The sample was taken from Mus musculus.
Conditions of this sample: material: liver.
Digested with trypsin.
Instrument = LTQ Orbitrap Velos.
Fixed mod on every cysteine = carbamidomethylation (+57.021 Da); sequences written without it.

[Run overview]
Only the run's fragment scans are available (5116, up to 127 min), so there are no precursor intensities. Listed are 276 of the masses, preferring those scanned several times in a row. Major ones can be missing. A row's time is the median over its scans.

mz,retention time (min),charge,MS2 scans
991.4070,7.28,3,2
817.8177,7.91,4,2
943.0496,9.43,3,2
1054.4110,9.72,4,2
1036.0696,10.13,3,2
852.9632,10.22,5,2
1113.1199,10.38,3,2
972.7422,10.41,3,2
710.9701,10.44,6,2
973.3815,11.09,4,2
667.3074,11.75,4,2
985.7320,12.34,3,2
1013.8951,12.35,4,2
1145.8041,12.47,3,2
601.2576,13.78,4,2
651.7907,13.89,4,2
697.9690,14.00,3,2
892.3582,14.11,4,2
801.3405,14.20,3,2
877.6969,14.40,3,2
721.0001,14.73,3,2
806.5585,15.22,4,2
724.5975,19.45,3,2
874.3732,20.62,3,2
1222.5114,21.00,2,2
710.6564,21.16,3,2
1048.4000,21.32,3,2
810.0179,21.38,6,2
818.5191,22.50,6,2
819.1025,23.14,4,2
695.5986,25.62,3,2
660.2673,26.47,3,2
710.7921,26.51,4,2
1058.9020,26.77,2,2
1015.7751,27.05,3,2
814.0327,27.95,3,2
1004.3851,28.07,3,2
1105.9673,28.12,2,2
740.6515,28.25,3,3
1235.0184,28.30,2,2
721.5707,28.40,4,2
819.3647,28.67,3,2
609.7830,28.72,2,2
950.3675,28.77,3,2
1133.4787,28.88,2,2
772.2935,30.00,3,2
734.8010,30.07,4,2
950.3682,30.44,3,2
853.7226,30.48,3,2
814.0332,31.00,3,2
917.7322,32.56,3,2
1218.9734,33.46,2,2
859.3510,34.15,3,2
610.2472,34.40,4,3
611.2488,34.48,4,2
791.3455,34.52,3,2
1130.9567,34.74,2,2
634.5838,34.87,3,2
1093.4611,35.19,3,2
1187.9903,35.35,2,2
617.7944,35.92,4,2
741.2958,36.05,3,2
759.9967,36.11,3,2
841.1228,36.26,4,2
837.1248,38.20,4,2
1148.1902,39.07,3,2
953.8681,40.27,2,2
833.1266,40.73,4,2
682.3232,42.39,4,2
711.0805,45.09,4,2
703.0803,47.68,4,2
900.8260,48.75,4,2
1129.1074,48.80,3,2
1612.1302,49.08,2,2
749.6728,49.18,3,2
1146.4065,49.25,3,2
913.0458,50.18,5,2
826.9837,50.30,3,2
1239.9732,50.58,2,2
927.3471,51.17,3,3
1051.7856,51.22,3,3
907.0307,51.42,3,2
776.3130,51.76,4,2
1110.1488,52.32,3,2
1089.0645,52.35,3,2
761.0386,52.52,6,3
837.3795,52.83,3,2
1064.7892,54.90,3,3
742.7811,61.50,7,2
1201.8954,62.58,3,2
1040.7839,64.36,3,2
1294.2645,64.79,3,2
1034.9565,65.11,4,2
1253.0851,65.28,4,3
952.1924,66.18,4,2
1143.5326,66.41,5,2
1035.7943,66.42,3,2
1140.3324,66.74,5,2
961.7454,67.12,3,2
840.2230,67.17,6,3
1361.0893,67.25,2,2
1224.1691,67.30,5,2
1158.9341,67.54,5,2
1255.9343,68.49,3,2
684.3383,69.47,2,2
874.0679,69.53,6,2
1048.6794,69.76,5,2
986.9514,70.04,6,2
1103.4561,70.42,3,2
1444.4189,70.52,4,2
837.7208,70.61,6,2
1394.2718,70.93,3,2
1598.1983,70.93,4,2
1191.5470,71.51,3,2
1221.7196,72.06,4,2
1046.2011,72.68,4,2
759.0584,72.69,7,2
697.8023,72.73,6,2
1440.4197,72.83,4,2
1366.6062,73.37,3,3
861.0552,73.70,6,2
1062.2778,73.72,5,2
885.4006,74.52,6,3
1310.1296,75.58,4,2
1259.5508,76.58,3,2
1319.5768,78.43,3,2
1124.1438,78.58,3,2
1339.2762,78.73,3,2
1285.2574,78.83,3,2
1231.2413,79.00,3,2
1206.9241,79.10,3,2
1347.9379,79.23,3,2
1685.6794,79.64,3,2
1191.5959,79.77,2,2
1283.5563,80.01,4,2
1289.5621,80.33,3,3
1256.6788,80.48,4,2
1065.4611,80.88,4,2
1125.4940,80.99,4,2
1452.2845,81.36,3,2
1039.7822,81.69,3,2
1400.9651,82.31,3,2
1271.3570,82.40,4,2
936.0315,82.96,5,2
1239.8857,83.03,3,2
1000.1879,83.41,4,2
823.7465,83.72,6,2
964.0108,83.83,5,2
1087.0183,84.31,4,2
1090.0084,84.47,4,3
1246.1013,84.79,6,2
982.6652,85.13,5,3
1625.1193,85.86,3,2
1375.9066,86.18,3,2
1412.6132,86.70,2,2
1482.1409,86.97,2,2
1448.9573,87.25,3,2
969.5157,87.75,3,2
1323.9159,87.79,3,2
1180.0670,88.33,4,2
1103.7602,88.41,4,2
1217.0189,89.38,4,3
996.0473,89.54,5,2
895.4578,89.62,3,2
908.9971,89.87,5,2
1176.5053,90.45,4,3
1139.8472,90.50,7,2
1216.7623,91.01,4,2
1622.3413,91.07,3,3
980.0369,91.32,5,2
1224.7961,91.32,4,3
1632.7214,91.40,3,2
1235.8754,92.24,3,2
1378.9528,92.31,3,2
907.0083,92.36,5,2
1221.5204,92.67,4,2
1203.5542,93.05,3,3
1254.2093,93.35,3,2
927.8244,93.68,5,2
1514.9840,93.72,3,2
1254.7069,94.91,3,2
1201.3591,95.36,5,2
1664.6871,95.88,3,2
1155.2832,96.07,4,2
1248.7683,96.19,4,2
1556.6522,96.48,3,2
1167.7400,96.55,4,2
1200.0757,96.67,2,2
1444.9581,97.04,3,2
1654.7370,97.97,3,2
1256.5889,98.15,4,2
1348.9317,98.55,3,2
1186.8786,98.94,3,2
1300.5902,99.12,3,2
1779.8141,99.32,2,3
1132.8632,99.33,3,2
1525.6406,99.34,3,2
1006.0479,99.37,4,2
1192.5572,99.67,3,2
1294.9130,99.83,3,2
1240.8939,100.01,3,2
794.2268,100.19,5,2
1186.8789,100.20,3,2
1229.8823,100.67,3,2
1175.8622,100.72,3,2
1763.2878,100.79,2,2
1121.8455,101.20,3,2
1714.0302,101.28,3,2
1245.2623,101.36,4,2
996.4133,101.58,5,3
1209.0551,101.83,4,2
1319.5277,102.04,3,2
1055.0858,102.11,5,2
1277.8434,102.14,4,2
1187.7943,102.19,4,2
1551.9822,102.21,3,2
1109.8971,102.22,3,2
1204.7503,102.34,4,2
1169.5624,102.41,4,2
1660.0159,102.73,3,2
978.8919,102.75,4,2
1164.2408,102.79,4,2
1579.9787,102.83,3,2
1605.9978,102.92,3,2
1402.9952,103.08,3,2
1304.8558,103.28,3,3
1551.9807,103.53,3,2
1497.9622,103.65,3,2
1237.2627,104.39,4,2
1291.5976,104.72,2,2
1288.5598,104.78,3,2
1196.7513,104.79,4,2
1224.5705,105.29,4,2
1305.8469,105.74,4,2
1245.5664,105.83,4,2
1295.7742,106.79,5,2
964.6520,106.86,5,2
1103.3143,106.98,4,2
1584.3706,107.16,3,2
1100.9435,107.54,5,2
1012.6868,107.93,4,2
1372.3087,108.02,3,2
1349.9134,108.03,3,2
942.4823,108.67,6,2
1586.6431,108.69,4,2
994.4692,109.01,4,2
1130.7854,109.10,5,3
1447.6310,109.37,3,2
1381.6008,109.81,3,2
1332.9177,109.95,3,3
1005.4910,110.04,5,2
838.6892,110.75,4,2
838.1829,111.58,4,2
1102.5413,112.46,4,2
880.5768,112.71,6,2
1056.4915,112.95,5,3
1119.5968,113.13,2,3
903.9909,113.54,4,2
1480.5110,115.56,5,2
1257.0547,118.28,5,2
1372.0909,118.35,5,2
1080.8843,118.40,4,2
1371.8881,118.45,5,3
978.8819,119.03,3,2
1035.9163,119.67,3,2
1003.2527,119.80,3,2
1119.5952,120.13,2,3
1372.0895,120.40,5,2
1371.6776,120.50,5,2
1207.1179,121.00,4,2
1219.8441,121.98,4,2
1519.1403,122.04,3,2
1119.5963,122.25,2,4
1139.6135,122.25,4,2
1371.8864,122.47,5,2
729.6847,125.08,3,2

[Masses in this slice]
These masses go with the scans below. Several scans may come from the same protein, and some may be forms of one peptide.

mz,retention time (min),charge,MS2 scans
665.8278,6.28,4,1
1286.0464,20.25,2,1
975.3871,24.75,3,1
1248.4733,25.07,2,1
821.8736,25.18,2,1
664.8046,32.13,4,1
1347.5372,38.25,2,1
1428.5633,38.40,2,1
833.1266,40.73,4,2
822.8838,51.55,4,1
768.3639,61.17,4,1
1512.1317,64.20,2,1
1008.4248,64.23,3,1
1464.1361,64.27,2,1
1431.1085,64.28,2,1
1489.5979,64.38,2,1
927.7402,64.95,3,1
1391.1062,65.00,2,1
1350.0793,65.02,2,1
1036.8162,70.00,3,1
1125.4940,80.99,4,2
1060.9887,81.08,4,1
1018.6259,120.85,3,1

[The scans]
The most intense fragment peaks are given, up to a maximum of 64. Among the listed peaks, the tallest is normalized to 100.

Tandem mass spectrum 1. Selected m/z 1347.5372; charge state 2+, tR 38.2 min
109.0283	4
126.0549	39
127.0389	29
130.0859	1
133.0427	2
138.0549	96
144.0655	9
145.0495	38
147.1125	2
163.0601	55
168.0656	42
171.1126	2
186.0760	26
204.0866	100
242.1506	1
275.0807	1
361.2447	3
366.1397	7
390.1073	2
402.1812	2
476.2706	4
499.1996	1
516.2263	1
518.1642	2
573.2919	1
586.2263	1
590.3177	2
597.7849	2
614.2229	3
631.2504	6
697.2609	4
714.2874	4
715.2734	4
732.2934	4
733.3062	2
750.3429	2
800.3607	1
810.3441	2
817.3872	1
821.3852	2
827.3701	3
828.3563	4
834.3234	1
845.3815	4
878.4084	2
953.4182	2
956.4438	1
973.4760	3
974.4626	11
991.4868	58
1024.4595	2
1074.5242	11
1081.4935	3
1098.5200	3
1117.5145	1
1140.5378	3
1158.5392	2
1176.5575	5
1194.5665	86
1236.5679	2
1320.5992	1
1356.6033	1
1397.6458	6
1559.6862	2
Peak identities:
147.11 → y1 +K
361.24 → y3 +TL
476.27 → y4 +D
590.32 → y5 +N
750.34 → y6 +C
821.39 → y7 +A
878.41 → y8 +G
171.11 → b2 +LG
242.15 → b3 +A
402.18 → b4 +C
516.23 → b5 +N
631.25 → b6 +D
732.29 → b7 +T
845.38 → b8 +L
130.09 → y1-17
573.29 → y5-17
499.20 → b5-17
614.22 → b6-17
714.29 → b7-18
715.27 → b7-17
827.37 → b8-18
828.36 → b8-17
817.39 → a8
138.05 → HexNAc fragment
144.07 → HexNAc fragment
168.07 → HexNAc-2H2O
186.08 → HexNAc-H2O
204.09 → HexNAc
366.14 → HexHexNAc
597.78 → Y1^2
991.49 → Y0
1194.57 → Y1
1397.65 → Y2
1559.69 → Y3
275.08 → int(CN)
390.11 → int(CND)
133.04 → C(cam) immonium
Sequences that fit:
1) LGACN(HexNAc2Hex8)DTLK (90%)
Source protein: Antithrombin-III (Serpinc1, P32261)

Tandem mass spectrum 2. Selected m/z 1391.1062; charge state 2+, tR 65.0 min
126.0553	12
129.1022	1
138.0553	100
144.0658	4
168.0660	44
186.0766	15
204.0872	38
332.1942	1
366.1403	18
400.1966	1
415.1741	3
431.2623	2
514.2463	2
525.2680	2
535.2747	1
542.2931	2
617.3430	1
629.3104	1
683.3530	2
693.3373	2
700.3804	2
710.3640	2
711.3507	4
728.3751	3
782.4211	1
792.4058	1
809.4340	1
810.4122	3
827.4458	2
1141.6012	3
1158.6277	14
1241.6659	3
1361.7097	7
Peak identities:
332.19 → y3 +ANK
431.26 → y4 +V
617.34 → y5 +W
542.29 → b5
728.38 → b6 +W
827.45 → b7 +V
129.10 → y1-18
525.27 → b5-17
710.36 → b6-18
711.35 → b6-17
809.43 → b7-18
810.41 → b7-17
700.38 → a6
138.06 → HexNAc fragment
144.07 → HexNAc fragment
168.07 → HexNAc-2H2O
186.08 → HexNAc-H2O
204.09 → HexNAc
366.14 → HexHexNAc
1158.63 → Y0
1361.71 → Y1
400.20 → int(NWV)
415.17 → int(NNW)
514.25 → int(NNWV)
Sequences that fit:
1) VTINNWVAN(HexNAc4Hex5)K (90%)
Source protein: Antithrombin-III (Serpinc1, P32261)

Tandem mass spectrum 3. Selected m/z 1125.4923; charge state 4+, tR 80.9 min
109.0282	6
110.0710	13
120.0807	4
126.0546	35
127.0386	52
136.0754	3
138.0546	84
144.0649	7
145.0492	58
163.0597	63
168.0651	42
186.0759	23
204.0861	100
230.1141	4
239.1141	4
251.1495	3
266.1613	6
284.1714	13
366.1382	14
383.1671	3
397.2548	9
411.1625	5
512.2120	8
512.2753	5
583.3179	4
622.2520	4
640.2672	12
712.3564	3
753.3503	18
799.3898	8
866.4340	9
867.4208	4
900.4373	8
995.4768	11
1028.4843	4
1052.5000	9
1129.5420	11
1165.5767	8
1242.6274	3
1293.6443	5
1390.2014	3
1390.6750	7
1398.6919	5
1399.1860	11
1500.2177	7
Peak identities:
284.17 → y2 +HK
397.25 → y3 +I
512.28 → y4 +D
583.32 → y5 +A
712.36 → y6 +E
799.39 → y7 +S
900.44 → y8 +T
1028.48 → y9 +Q
1129.54 → y10 +T
1242.63 → y11 +L
411.16 → b4
512.21 → b5 +T
640.27 → b6 +Q
753.35 → b7 +I
866.43 → b8 +L
995.48 → b9 +E
1052.50 → b10 +G
1165.58 → b11 +L
1293.64 → b12 +Q
266.16 → y2-18
622.25 → b6-18
383.17 → a4
138.05 → HexNAc fragment
144.06 → HexNAc fragment
168.07 → HexNAc-2H2O
186.08 → HexNAc-H2O
204.09 → HexNAc
366.14 → HexHexNAc
1398.69 → Y0^2
1500.22 → Y1^2
230.11 → int(TQ)
239.11 → int(TH)
251.15 → int(IH)
110.07 → H immonium
120.08 → F immonium
1399.19 → Y0^2+i
Sequences that fit:
1) GDTHTQILEGLQFN(HexNAc2Hex8)LTQTSEADIHK (90%)
Source protein: Alpha-1-antitrypsin 1-2 (Serpina1b, P22599) (or a close relative)

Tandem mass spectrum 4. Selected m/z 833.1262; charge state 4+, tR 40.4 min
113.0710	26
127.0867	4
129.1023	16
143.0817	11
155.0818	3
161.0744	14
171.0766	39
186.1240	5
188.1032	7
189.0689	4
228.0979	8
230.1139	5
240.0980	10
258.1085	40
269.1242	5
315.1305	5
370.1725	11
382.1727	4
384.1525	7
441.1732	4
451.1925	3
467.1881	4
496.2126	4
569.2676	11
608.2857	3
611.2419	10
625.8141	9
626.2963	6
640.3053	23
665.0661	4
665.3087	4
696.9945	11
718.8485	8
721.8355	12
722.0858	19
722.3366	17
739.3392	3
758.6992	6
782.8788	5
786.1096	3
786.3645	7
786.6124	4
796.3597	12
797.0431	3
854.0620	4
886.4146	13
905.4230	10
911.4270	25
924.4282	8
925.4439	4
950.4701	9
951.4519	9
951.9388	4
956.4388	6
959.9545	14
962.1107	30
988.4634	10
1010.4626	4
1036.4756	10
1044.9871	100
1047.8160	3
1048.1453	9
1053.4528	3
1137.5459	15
Peak identities:
950.47 → y10
625.81 → y13^2 +SGR
718.85 → y15^2 +GE
782.88 → y16^2 +Q
911.43 → y19^2 +P(ox)GS
959.95 → y20^2 +P
640.31 → y20^3
988.46 → y21^2 +G
1044.99 → y22^2 +P(ox)
696.99 → y22^3
1137.55 → y24^2 +GK
758.70 → y24^3
797.04 → y25^3 +D
854.06 → y27^3 +GN
886.41 → y28^3 +P
905.42 → y29^3 +G
924.43 → y30^3 +G
962.11 → y31^3 +P(ox)
1047.82 → y34^3 +P(ox)GS
786.11 → y34^4
189.07 → b2 +GM
1036.48 → y22-17^2
161.07 → a2
127.09 → int(GP-28)
143.08 → int(P(ox)G-28)
155.08 → int(GP)
171.08 → int(P(ox)G)
186.12 → int(GK)
228.10 → int(P(ox)GG)
240.10 → int(P(ox)GS-18)
258.11 → int(P(ox)GS)
269.12 → int(PGN)
315.13 → int(QGE)
382.17 → int(P(ox)GGPG)
384.15 → int(PGND)
441.17 → int(PGNDG)
496.21 → int(P(ox)GGPGN)
569.27 → int(PGNDGK)
786.36 → y34^4+i
786.61 → y34^4+2i
1048.15 → y34^3+i
Sequences that fit:
1) GMP(ox)GSP(ox)GGPGNDGKP(ox)GPP(ox)GSQGESGRP(ox)GPP(ox)GPSGPR (25%)
Source protein: Collagen alpha-1(III) chain (Col3a1, P08121), if the peptide is right

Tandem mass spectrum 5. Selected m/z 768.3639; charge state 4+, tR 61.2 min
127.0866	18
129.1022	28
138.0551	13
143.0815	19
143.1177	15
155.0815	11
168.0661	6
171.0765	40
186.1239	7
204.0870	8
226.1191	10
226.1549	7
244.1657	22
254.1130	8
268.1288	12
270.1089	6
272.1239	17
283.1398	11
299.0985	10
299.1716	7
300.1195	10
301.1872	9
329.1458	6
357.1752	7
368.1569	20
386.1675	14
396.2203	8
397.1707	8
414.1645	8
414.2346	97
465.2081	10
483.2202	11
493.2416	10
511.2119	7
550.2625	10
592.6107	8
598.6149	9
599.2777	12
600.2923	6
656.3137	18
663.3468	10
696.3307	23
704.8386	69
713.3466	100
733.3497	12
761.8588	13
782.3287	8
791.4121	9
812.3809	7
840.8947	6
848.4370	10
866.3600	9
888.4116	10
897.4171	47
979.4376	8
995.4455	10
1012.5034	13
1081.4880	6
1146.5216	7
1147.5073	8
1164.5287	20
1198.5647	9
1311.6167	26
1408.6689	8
Peak identities:
244.17 → y2 +PK
301.19 → y3 +G
414.23 → y4 +P(ox)
600.29 → y6 +GE
713.35 → y7 +P(ox)
357.18 → y7^2
1012.50 → y10 +NGK
1198.56 → y12 +GE
1311.62 → y13 +P(ox)
656.31 → y13^2
1408.67 → y14 +P
704.84 → y14^2
733.35 → y15^2 +G
761.86 → y16^2 +G
812.38 → y17^2 +T
840.89 → y18^2 +G
897.42 → y19^2 +P(ox)
598.61 → y19^3
414.16 → b5
866.36 → b10
1164.53 → b13 +LQG
129.10 → y1-18
226.15 → y2-18
888.41 → y19-18^2
299.10 → b4-18
1146.52 → b13-18
1147.51 → b13-17
386.17 → a5
127.09 → int(GP-28)
143.08 → int(P(ox)G-28)
155.08 → int(GP)
171.08 → int(P(ox)G)
186.12 → int(GK)
226.12 → int(PQ)
254.11 → int(P(ox)GT-18)
268.13 → int(GPP(ox))
272.12 → int(P(ox)GT)
283.14 → int(GPQ)
299.17 → int(QGL)
300.12 → int(P(ox)GE)
329.15 → int(P(ox)GTG)
397.17 → int(PP(ox)GE)
483.22 → int(P(ox)GTGGP)
493.24 → int(PP(ox)GPQ)
511.21 → int(PP(ox)GEN)
550.26 → int(PP(ox)GPQG)
599.28 → int(P(ox)GENGK)
Sequences that fit:
1) GDSGPP(ox)GPQGLQGIP(ox)GTGGPP(ox)GENGKP(ox)GEP(ox)GPK (65%)
2) GDSGPPGP(ox)QGLQGIP(ox)GTGGPP(ox)GENGKP(ox)GEP(ox)GPK (5%)
Localization is not certain.
Source protein: Collagen alpha-1(III) chain (Col3a1, P08121), if the peptide is right

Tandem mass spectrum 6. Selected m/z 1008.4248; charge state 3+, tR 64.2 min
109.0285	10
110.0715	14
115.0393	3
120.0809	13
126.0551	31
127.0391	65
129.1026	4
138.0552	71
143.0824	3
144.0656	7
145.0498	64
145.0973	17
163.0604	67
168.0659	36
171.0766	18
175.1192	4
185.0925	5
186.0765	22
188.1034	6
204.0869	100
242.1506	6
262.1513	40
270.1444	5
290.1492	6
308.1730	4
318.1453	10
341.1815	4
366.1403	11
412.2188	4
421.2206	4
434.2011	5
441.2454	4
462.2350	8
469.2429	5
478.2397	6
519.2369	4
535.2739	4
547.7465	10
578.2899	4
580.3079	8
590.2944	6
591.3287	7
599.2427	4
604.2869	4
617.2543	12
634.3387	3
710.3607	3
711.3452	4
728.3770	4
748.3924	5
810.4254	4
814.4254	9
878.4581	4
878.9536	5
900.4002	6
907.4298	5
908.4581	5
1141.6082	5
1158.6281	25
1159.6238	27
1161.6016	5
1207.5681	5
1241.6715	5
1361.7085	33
Peak identities: -
Sequences that fit: no reliable match

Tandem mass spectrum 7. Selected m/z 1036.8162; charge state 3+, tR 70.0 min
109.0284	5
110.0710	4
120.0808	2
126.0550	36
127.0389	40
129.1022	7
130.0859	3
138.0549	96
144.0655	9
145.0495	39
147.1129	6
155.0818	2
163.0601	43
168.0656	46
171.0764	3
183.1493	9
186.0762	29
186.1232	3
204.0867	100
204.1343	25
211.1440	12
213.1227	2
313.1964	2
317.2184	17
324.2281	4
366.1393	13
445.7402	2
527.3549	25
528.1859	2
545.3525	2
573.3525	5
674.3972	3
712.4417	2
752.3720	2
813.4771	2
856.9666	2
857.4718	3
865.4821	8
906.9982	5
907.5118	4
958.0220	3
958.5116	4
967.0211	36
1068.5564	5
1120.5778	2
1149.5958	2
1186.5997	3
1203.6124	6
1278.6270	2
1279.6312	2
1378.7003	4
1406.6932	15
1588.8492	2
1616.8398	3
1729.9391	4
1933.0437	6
Peak identities:
147.11 → y1 +K
204.13 → y2 +G
317.22 → y3 +I
527.35 → y5 +PL
712.44 → y7 +GQ
813.48 → y8 +T
313.20 → b3 +RGV
573.35 → b5 +FI
674.40 → b6 +T
1203.61 → b11
129.10 → y1-18
130.09 → y1-17
186.12 → y2-18
545.35 → a5
138.05 → HexNAc fragment
144.07 → HexNAc fragment
168.07 → HexNAc-2H2O
186.08 → HexNAc-H2O
204.09 → HexNAc
366.14 → HexHexNAc
865.48 → Y0^2
967.02 → Y1^2
1068.56 → Y2^2
1149.60 → Y3^2
1933.04 → Y1
183.15 → int(PL-28)
211.14 → int(PL)
324.23 → int(PLI)
120.08 → F immonium
Sequences that fit:
1) RGVFITN(HexNAc2Hex6)ETGQPLIGK (90%)
Source protein: Lysosomal alpha-glucosidase (Gaa, P70699)

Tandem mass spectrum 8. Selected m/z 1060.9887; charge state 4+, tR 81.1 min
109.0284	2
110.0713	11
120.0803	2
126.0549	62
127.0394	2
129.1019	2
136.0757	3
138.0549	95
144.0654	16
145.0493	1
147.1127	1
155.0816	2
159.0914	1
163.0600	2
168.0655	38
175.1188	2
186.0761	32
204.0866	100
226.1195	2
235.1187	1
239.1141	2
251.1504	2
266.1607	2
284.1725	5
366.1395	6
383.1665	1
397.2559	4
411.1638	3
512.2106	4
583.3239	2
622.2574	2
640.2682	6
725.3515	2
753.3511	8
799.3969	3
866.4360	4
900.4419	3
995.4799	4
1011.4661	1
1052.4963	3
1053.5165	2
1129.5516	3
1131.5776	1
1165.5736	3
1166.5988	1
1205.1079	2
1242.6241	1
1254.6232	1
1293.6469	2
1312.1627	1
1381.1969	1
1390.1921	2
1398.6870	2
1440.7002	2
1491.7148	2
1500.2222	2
Peak identities:
147.11 → y1 +K
284.17 → y2 +H
397.26 → y3 +I
583.32 → y5 +AD
799.40 → y7 +SE
900.44 → y8 +T
1129.55 → y10 +TQ
1242.62 → y11 +L
411.16 → b4
512.21 → b5 +T
640.27 → b6 +Q
753.35 → b7 +I
866.44 → b8 +L
995.48 → b9 +E
1052.50 → b10 +G
1165.57 → b11 +L
1293.65 → b12 +Q
1440.70 → b13 +F
129.10 → y1-18
266.16 → y2-18
1011.47 → y9-17
622.26 → b6-18
383.17 → a4
138.05 → HexNAc fragment
144.07 → HexNAc fragment
168.07 → HexNAc-2H2O
186.08 → HexNAc-H2O
204.09 → HexNAc
366.14 → HexHexNAc
1398.69 → Y0^2
1500.22 → Y1^2
239.11 → int(TH)
251.15 → int(IH)
110.07 → H immonium
120.08 → F immonium
Sequences that fit:
1) GDTHTQILEGLQFNLTQTSEADIHK with an N-glycan of about 1445 Da, composition not settled (90%)
Source protein: Alpha-1-antitrypsin 1-2 (Serpina1b, P22599) (or a close relative)

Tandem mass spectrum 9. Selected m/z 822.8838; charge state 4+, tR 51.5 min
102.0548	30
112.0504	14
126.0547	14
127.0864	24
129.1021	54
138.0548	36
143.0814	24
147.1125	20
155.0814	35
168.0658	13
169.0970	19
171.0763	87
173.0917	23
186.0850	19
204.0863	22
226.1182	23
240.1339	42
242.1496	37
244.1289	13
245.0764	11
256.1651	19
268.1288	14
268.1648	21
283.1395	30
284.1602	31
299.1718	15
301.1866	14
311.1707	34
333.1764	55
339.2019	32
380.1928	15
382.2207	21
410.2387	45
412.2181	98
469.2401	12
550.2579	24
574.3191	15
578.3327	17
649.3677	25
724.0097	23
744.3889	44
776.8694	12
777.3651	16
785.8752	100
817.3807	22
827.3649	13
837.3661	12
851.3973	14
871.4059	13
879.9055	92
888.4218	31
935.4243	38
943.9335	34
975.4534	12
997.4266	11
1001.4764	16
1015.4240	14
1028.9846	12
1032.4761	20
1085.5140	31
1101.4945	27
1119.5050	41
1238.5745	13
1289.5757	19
Peak identities:
147.11 → y1 +K
333.18 → y3 +GE
574.32 → y5 +P(ox)K
744.39 → y7 +P(ox)G
785.88 → y16^2
851.40 → y17^2 +M
879.91 → y18^2 +G
943.93 → y19^2 +Q
1028.98 → y21^2 +GL
1085.51 → y22^2 +P(ox)
724.01 → y22^3
155.08 → b2 +GP
226.12 → b3 +A
283.14 → b4 +G
380.19 → b5 +P
550.26 → b7 +P(ox)G
817.38 → b10 +PP(ox)G
888.42 → b11 +A
975.45 → b12 +S
1032.48 → b13 +G
1119.51 → b14 +S
1289.58 → b16 +P(ox)G
129.10 → y1-18
871.41 → y9-17
776.87 → y16-18^2
777.37 → y16-17^2
935.42 → y19-17^2
1101.49 → b14-18
127.09 → a2
143.08 → int(P(ox)G-28)
169.10 → int(PA)
171.08 → int(P(ox)G)
186.09 → int(QG)
242.15 → int(LQ)
268.13 → int(GPP(ox))
284.16 → int(P(ox)GL)
299.17 → int(GLQ)
412.22 → int(P(ox)GLQ)
469.24 → int(P(ox)GLQG)
102.05 → E immonium
Sequences that fit:
1) GPAGPP(ox)GPP(ox)GASGSP(ox)GLQGMP(ox)GERGGP(ox)GSP(ox)GP(ox)KGEK (75%)
Source protein: Collagen alpha-1(III) chain (Col3a1, P08121), if the peptide is right

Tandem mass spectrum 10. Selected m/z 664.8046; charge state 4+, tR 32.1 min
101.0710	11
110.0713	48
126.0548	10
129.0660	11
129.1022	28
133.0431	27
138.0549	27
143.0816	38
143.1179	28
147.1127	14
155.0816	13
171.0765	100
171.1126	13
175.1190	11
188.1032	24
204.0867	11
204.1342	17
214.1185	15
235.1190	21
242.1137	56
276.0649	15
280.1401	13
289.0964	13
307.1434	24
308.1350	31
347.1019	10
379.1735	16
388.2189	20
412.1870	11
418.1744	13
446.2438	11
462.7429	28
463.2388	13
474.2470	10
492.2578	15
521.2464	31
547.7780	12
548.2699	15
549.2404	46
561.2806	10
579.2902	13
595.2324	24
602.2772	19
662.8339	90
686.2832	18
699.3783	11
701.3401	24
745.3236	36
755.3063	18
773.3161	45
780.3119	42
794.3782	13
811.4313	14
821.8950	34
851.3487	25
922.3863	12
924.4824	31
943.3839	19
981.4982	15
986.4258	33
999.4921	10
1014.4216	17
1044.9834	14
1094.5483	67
Peak identities:
147.11 → y1 +K
204.13 → y2 +G
388.22 → y4 +PS
811.43 → y9
924.48 → y10 +P(ox)
462.74 → y10^2
981.50 → y11 +G
1094.55 → y12 +P(ox)
547.78 → y12^2
701.34 → y15^2 +P(ox)GH
821.90 → y18^2 +P(ox)GA
548.27 → y18^3
686.28 → b7
773.32 → b8 +S
943.38 → b10 +P(ox)G
1014.42 → b11 +A
129.10 → y1-18
214.12 → y5-18^2
755.31 → b8-18
745.32 → a8
986.43 → a11
242.11 → int(P(ox)GA)
308.14 → int(P(ox)GH)
379.17 → int(AP(ox)GH)
549.24 → int(P(ox)GAP(ox)GH)
110.07 → H immonium
Sequences that fit:
1) GDRGENGSP(ox)GAP(ox)GAP(ox)GHP(ox)GP(ox)P(ox)GPVGPSGK (35%)
Source protein: Collagen alpha-1(III) chain (Col3a1, P08121), if the peptide is right

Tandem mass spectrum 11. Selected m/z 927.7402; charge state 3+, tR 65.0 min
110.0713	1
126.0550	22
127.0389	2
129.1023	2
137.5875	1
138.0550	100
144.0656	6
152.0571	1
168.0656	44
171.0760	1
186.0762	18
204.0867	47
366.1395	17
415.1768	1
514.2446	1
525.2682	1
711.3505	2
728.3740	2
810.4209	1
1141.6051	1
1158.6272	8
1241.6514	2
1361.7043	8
Peak identities: -
Sequences that fit: no peptide assigned

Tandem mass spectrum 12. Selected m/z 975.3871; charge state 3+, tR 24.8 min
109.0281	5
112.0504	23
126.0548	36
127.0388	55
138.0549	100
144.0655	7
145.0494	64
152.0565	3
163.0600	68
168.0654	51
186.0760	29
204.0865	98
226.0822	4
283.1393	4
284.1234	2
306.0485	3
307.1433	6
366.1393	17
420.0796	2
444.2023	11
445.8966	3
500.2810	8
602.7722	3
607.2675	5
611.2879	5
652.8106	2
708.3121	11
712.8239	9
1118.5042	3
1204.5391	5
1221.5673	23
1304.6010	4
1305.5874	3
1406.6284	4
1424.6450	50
Peak identities:
307.14 → y2 +CK
444.20 → y3 +H
607.27 → y4 +Y
708.31 → y5 +T
138.05 → HexNAc fragment
144.07 → HexNAc fragment
168.07 → HexNAc-2H2O
186.08 → HexNAc-H2O
204.09 → HexNAc
366.14 → HexHexNAc
611.29 → Y0^2
712.82 → Y1^2
1221.57 → Y0
1424.65 → Y1
Sequences that fit:
1) ASQN(HexNAc2Hex8)ITYHCK (90%)
Source protein: Collagen alpha-1(III) chain (Col3a1, P08121) (or a close relative)

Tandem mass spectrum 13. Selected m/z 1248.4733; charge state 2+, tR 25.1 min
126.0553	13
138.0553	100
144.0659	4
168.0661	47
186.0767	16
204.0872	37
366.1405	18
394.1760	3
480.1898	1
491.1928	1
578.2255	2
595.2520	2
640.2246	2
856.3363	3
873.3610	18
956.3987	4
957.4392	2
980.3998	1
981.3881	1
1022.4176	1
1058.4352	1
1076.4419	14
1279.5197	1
Peak identities:
394.18 → y3 +CSK
595.25 → y5 +SN
480.19 → b4
640.22 → b5 +C
491.19 → y4-17
578.23 → y5-17
138.06 → HexNAc fragment
144.07 → HexNAc fragment
168.07 → HexNAc-2H2O
186.08 → HexNAc-H2O
204.09 → HexNAc
366.14 → HexHexNAc
873.36 → Y0
1076.44 → Y1
1279.52 → Y2
Sequences that fit:
1) MFSN(HexNAc4Hex5)CSK (90%)
Source protein: Disintegrin and metalloproteinase domain-containing protein 17 (Adam17, Q9Z0F8)

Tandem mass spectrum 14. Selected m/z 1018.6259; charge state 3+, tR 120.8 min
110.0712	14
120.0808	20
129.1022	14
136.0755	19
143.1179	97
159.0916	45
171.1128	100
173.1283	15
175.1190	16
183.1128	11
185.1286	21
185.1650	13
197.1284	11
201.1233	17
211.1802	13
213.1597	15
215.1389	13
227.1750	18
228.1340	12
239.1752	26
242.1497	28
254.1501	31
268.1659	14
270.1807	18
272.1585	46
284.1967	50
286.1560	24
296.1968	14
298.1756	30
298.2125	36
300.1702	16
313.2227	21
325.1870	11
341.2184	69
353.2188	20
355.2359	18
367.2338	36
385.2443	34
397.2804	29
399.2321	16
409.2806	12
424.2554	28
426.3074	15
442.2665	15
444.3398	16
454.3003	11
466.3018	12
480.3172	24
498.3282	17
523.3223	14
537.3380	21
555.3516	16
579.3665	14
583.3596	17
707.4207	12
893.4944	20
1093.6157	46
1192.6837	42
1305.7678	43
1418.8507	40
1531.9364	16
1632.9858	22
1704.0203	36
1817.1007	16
Peak identities:
175.12 → y1 +R
707.42 → y5
893.49 → y6 +W
1093.62 → y8 +SI
1192.68 → y9 +V
1305.77 → y10 +L
1418.85 → y11 +L
1531.94 → y12 +L
1632.99 → y13 +T
1704.02 → y14 +A
1817.10 → y15 +I
171.11 → b2 +AV
284.20 → b3 +L
341.22 → b4 +G
454.30 → b5 +I
555.35 → b6 +T
537.34 → b6-18
143.12 → a2
313.22 → a4
426.31 → a5
173.13 → int(TV-28)
183.11 → int(TV-18)
185.13 → int(AL)
185.17 → int(VL-28)
197.13 → int(IT-18)
201.12 → int(TV)
213.16 → int(VL)
215.14 → int(IT)
227.18 → int(LL)
242.15 → int(QI)
254.15 → int(GIT-18)
270.18 → int(VLG)
272.16 → int(GIT)
286.16 → int(VW)
298.21 → int(ALL)
300.17 → int(WI)
385.24 → int(LGIT)
397.28 → int(VALL)
136.08 → Y immonium
159.09 → W immonium
Sequences that fit:
1) AVLGITVALLVWIATLLLVSIWKQIYR with an M+1 precursor (99%)
Source protein: Cytochrome P450 2E1 (Cyp2e1, Q05421)

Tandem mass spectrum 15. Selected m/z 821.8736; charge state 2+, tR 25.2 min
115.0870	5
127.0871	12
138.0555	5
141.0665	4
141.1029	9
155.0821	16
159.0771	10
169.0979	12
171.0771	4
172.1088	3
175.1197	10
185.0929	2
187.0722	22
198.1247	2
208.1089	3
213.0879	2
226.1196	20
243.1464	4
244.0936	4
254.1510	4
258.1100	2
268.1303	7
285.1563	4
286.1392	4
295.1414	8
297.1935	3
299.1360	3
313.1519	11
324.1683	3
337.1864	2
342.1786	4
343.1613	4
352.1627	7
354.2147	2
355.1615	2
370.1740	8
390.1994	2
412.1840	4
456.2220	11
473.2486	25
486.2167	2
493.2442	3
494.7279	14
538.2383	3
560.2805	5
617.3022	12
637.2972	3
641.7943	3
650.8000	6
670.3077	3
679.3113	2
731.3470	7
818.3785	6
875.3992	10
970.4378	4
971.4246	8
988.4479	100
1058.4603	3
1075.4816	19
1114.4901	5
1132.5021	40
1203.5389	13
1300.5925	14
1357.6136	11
Peak identities:
175.12 → y1 +R
473.25 → y4 +P(ox)GQ
560.28 → y5 +S
617.30 → y6 +G
731.35 → y7 +N
818.38 → y8 +S
875.40 → y9 +G
988.45 → y10 +P(ox)
494.73 → y10^2
1075.48 → y11 +S
538.24 → y11^2
1132.50 → y12 +G
1203.54 → y13 +A
1300.59 → y14 +P
650.80 → y14^2
1357.61 → y15 +G
679.31 → y15^2
187.07 → b2 +GE
286.14 → b3 +V
343.16 → b4 +G
456.22 → y4-17
970.44 → y10-18
971.42 → y10-17
486.22 → y10-17^2
1058.46 → y11-17
1114.49 → y12-18
641.79 → y14-18^2
670.31 → y15-18^2
268.13 → b3-18
493.24 → b6-18
637.30 → b8-18
159.08 → a2
127.09 → int(GP-28)
141.10 → int(PA-28)
155.08 → int(GP)
169.10 → int(PA)
171.08 → int(P(ox)G)
226.12 → int(GPA)
254.15 → int(VGP)
258.11 → int(GSP(ox))
299.14 → int(P(ox)GQ)
313.15 → int(PAGS)
Sequences that fit:
1) GEVGPAGSP(ox)GSNGSP(ox)GQR (75%)
Source protein: Collagen alpha-1(III) chain (Col3a1, P08121), if the peptide is right

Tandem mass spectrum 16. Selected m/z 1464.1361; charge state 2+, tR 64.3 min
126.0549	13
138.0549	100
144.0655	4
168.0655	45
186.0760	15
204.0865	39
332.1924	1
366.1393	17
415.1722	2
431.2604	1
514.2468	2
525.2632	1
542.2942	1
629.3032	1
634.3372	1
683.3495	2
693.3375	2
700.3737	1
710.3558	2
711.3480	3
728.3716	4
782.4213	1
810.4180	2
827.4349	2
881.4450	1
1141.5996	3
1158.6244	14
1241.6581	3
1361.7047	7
Peak identities:
332.19 → y3 +ANK
431.26 → y4 +V
542.29 → b5
728.37 → b6 +W
827.43 → b7 +V
525.26 → b5-17
710.36 → b6-18
711.35 → b6-17
810.42 → b7-17
881.45 → b8-17
700.37 → a6
138.05 → HexNAc fragment
144.07 → HexNAc fragment
168.07 → HexNAc-2H2O
186.08 → HexNAc-H2O
204.09 → HexNAc
366.14 → HexHexNAc
1158.62 → Y0
1361.70 → Y1
415.17 → int(NNW)
Sequences that fit:
1) VTINNWVANK, glycosylated (about 1769 Da of glycan, composition uncertain) (90%)
Source protein: Antithrombin-III (Serpinc1, P32261)

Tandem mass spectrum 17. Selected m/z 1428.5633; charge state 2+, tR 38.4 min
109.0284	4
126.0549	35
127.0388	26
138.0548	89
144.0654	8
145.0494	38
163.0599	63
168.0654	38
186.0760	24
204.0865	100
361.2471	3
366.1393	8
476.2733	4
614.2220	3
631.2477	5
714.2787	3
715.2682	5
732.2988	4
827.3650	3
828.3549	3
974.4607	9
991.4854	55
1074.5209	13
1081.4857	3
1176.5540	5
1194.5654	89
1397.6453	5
Peak identities:
361.25 → y3 +TLK
476.27 → y4 +D
631.25 → b6
732.30 → b7 +T
614.22 → b6-17
714.28 → b7-18
715.27 → b7-17
827.37 → b8-18
828.35 → b8-17
138.05 → HexNAc fragment
144.07 → HexNAc fragment
168.07 → HexNAc-2H2O
186.08 → HexNAc-H2O
204.09 → HexNAc
366.14 → HexHexNAc
991.49 → Y0
1194.57 → Y1
1397.65 → Y2
Sequences that fit:
1) LGACN(HexNAc2Hex9)DTLK (90%)
Source protein: Antithrombin-III (Serpinc1, P32261)

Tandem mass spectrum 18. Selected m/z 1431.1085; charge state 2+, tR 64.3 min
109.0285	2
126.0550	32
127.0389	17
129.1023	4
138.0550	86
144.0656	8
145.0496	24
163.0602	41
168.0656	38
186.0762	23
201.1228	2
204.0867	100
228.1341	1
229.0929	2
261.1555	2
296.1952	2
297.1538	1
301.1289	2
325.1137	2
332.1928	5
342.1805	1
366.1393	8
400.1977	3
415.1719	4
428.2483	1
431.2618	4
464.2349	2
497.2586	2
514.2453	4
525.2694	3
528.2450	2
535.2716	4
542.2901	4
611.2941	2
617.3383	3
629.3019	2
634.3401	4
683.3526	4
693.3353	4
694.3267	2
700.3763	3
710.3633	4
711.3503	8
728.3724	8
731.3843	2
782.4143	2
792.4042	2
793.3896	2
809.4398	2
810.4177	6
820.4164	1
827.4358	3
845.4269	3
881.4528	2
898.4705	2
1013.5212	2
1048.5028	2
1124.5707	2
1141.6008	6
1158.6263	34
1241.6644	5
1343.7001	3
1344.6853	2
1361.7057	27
Peak identities:
261.16 → y2 +NK
332.19 → y3 +A
431.26 → y4 +V
617.34 → y5 +W
731.38 → y6 +N
845.43 → y7 +N
201.12 → b2 +VT
428.25 → b4 +IN
542.29 → b5 +N
728.37 → b6 +W
827.44 → b7 +V
898.47 → b8 +A
129.10 → y1-18
296.20 → b3-18
525.27 → b5-17
710.36 → b6-18
711.35 → b6-17
809.44 → b7-18
810.42 → b7-17
881.45 → b8-17
700.38 → a6
138.06 → HexNAc fragment
144.07 → HexNAc fragment
168.07 → HexNAc-2H2O
186.08 → HexNAc-H2O
204.09 → HexNAc
366.14 → HexHexNAc
1158.63 → Y0
1361.71 → Y1
228.13 → int(IN)
229.09 → int(NN)
301.13 → int(NW)
400.20 → int(NWV)
415.17 → int(NNW)
Sequences that fit:
1) VTINNWVAN(HexNAc2Hex8)K (90%)
Source protein: Antithrombin-III (Serpinc1, P32261)

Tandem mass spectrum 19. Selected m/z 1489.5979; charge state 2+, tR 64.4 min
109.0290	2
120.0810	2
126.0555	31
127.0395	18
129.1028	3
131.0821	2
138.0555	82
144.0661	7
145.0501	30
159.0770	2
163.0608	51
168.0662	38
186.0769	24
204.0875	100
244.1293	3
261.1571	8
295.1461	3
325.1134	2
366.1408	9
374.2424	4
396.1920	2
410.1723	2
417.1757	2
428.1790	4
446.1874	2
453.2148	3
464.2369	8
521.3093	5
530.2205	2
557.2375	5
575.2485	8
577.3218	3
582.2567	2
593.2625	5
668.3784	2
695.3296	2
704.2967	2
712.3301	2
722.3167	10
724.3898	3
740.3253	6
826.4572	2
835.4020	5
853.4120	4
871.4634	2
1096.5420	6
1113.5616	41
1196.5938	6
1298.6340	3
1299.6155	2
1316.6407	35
Peak identities:
261.16 → y2 +NK
374.24 → y3 +I
521.31 → y4 +F
668.38 → y5 +F
826.46 → y7 +GT
159.08 → b2 +SA
446.19 → b5 +EGT
593.26 → b6 +F
740.33 → b7 +F
853.41 → b8 +I
129.10 → y1-18
244.13 → y2-17
428.18 → b5-18
575.25 → b6-18
722.32 → b7-18
835.40 → b8-18
131.08 → a2
712.33 → a7
138.06 → HexNAc fragment
144.07 → HexNAc fragment
168.07 → HexNAc-2H2O
186.08 → HexNAc-H2O
204.09 → HexNAc
366.14 → HexHexNAc
1113.56 → Y0
1316.64 → Y1
295.15 → int(FF)
396.19 → int(TFF)
453.21 → int(GTFF)
120.08 → F immonium
Sequences that fit:
1) SAEGTFFIN(HexNAc2Hex9)K (90%)
Source protein: Beta-hexosaminidase subunit alpha (Hexa, P29416)

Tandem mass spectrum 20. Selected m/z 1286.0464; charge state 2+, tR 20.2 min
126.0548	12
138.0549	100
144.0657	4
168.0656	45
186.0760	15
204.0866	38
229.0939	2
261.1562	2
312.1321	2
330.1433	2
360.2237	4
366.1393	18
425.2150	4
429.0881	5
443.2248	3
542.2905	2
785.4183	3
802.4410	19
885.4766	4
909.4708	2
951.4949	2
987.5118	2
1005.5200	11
Peak identities:
261.16 → y2 +NK
360.22 → y3 +V
229.09 → b2 +NN
330.14 → b3 +T
443.22 → b4 +I
542.29 → b5 +V
312.13 → b3-18
425.22 → b4-18
138.05 → HexNAc fragment
144.07 → HexNAc fragment
168.07 → HexNAc-2H2O
186.08 → HexNAc-H2O
204.09 → HexNAc
366.14 → HexHexNAc
802.44 → Y0
1005.52 → Y1
Sequences that fit:
1) NNTIVNK carrying about 1769 Da of N-glycan of unsettled composition (90%)
Source protein: Lysosomal alpha-glucosidase (Gaa, P70699)

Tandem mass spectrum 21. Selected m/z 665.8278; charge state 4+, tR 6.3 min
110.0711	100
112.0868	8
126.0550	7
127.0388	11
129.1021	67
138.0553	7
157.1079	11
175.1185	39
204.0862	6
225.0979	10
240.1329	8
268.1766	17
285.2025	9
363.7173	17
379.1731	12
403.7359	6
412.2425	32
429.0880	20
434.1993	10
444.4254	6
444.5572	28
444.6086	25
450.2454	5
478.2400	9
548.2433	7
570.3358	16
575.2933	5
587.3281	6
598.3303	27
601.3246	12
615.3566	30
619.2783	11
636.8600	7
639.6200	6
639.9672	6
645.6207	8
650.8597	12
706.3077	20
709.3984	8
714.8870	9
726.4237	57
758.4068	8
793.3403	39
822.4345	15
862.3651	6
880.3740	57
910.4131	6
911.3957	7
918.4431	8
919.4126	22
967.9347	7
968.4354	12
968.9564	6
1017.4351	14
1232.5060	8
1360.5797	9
Peak identities:
175.12 → y1 +R
434.20 → y4 +GSD
548.24 → y5 +N
619.28 → y6 +A
706.31 → y7 +S
793.34 → y8 +S
880.37 → y9 +S
1017.44 → y10 +H
1360.58 → y13 +QSQ
919.41 → y18^2
967.93 → y19^2 +P
645.62 → y19^3
285.20 → b2 +RK
598.33 → b5 +PSE
726.42 → b6 +K
363.72 → b6^2
412.24 → b7^2 +P
601.32 → b11^2
650.86 → b12^2 +V
714.89 → b13^2 +Q
758.41 → b14^2 +S
822.43 → b15^2 +Q
157.11 → y1-18
862.37 → y9-18
910.41 → y18-18^2
268.18 → b2-17
709.40 → b6-17
570.34 → a5
225.10 → int(SH)
379.17 → int(PGSH)
478.24 → int(PGSHV)
575.29 → int(PPGSHV)
110.07 → H immonium
112.09 → R-17 immonium
968.44 → y19^2+i
Sequences that fit:
1) RKPSEKPPGSHVQSQHSSSANGSDR (99%)
Source protein: DNA-binding protein SMUBP-2 (Ighmbp2, P40694)

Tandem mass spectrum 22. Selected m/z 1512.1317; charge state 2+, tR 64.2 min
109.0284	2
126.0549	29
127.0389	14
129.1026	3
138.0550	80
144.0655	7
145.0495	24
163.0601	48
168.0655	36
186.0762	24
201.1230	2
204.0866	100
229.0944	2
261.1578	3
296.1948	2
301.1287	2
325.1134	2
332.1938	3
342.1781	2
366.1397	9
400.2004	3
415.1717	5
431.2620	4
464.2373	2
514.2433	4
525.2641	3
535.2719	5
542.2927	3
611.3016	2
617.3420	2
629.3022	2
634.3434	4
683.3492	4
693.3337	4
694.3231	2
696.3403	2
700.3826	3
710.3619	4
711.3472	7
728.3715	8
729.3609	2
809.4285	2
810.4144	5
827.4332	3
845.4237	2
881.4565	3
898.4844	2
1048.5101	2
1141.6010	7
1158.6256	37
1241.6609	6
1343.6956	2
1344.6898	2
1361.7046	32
Peak identities:
261.16 → y2 +NK
332.19 → y3 +A
431.26 → y4 +V
617.34 → y5 +W
845.42 → y7 +NN
201.12 → b2 +VT
542.29 → b5 +INN
728.37 → b6 +W
827.43 → b7 +V
898.48 → b8 +A
129.10 → y1-18
296.19 → b3-18
525.26 → b5-17
710.36 → b6-18
711.35 → b6-17
809.43 → b7-18
810.41 → b7-17
881.46 → b8-17
700.38 → a6
138.06 → HexNAc fragment
144.07 → HexNAc fragment
168.07 → HexNAc-2H2O
186.08 → HexNAc-H2O
204.09 → HexNAc
366.14 → HexHexNAc
1158.63 → Y0
1361.70 → Y1
229.09 → int(NN)
301.13 → int(NW)
342.18 → int(INN)
400.20 → int(NWV)
415.17 → int(NNW)
514.24 → int(NNWV)
Sequences that fit:
1) VTINNWVAN(HexNAc2Hex9)K (90%)
Source protein: Antithrombin-III (Serpinc1, P32261)

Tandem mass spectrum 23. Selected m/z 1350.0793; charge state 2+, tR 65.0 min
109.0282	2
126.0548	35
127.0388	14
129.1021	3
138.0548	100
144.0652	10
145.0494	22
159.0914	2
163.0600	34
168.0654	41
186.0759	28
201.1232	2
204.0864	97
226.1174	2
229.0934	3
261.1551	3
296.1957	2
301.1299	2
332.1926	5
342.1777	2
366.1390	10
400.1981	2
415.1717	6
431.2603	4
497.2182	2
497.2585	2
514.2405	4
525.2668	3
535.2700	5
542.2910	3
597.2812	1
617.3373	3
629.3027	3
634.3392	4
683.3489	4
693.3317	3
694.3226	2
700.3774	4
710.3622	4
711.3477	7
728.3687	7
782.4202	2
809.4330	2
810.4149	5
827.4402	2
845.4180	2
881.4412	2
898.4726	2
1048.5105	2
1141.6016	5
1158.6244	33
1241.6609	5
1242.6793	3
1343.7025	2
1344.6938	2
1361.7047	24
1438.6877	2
Peak identities:
261.16 → y2 +NK
332.19 → y3 +A
431.26 → y4 +V
617.34 → y5 +W
845.42 → y7 +NN
201.12 → b2 +VT
542.29 → b5 +INN
728.37 → b6 +W
827.44 → b7 +V
898.47 → b8 +A
129.10 → y1-18
296.20 → b3-18
525.27 → b5-17
710.36 → b6-18
711.35 → b6-17
809.43 → b7-18
810.41 → b7-17
881.44 → b8-17
700.38 → a6
138.05 → HexNAc fragment
144.07 → HexNAc fragment
168.07 → HexNAc-2H2O
186.08 → HexNAc-H2O
204.09 → HexNAc
366.14 → HexHexNAc
1158.62 → Y0
1361.70 → Y1
229.09 → int(NN)
301.13 → int(NW)
342.18 → int(INN)
400.20 → int(NWV)
415.17 → int(NNW)
514.24 → int(NNWV)
159.09 → W immonium
Sequences that fit:
1) VTINNWVAN(HexNAc2Hex7)K (90%)
Source protein: Antithrombin-III (Serpinc1, P32261)

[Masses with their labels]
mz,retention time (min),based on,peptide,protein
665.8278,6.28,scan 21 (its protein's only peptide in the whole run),RKPSEKPPGSHVQSQHSSSANGSDR,Ighmbp2 (rests on one peptide)
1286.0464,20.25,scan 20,"NNTIVNK, glycosylated (about 1769 Da of glycan, composition uncertain)",Gaa
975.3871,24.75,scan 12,ASQN(HexNAc2Hex8)ITYHCK,Col3a1 (or a close relative)
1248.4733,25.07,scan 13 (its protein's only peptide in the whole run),MFSN(HexNAc4Hex5)CSK,Adam17 (rests on one peptide)
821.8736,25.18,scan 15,GEVGPAGSP(ox)GSNGSP(ox)GQR (uncertain),"Col3a1, if the peptide is right"
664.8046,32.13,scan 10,GDRGENGSP(ox)GAP(ox)GAP(ox)GHP(ox)GP(ox)P(ox)GPVGPSGK (only a guess),"Col3a1, if the peptide is right"
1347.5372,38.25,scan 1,LGACN(HexNAc2Hex8)DTLK,Serpinc1
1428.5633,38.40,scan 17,LGACN(HexNAc2Hex9)DTLK,Serpinc1
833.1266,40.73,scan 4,GMP(ox)GSP(ox)GGPGNDGKP(ox)GPP(ox)GSQGESGRP(ox)GPP(ox)GPSGPR (only a guess),"Col3a1, if the peptide is right"
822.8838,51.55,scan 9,GPAGPP(ox)GPP(ox)GASGSP(ox)GLQGMP(ox)GERGGP(ox)GSP(ox)GP(ox)KGEK (uncertain),"Col3a1, if the peptide is right"
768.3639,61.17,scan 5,GDSGPP(ox)GPQGLQGIP(ox)GTGGPP(ox)GENGKP(ox)GEP(ox)GPK (uncertain),"Col3a1, if the peptide is right"
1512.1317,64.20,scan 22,VTINNWVAN(HexNAc2Hex9)K,Serpinc1
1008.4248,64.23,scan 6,not assigned,-
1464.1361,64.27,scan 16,"VTINNWVANK with an N-glycan of about 1769 Da, composition not settled",Serpinc1
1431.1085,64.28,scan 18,VTINNWVAN(HexNAc2Hex8)K,Serpinc1
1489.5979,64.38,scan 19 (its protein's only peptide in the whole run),SAEGTFFIN(HexNAc2Hex9)K,Hexa (rests on one peptide)
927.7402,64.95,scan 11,not assigned,-
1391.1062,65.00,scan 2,VTINNWVAN(HexNAc4Hex5)K,Serpinc1
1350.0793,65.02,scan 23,VTINNWVAN(HexNAc2Hex7)K,Serpinc1
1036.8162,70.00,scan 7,RGVFITN(HexNAc2Hex6)ETGQPLIGK,Gaa
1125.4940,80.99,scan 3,GDTHTQILEGLQFN(HexNAc2Hex8)LTQTSEADIHK,Serpina1b (or a close relative)
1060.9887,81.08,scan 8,"GDTHTQILEGLQFNLTQTSEADIHK, glycosylated (about 1445 Da of glycan, composition uncertain)",Serpina1b (or a close relative)
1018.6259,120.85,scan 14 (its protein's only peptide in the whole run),AVLGITVALLVWIATLLLVSIWKQIYR with an M+1 precursor,Cyp2e1 (rests on one peptide)

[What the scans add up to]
- Scans 1, 2, 16, 17, 18, 22 and 23: 2 peptides of Antithrombin-III (Serpinc1, P32261). These scans cover residues 125-133 and 217-226 of its 465 residues.
- Scans 7 and 20: 2 peptides of Lysosomal alpha-glucosidase (Gaa, P70699). These scans cover residues 464-479 and 883-889 of its 953 residues.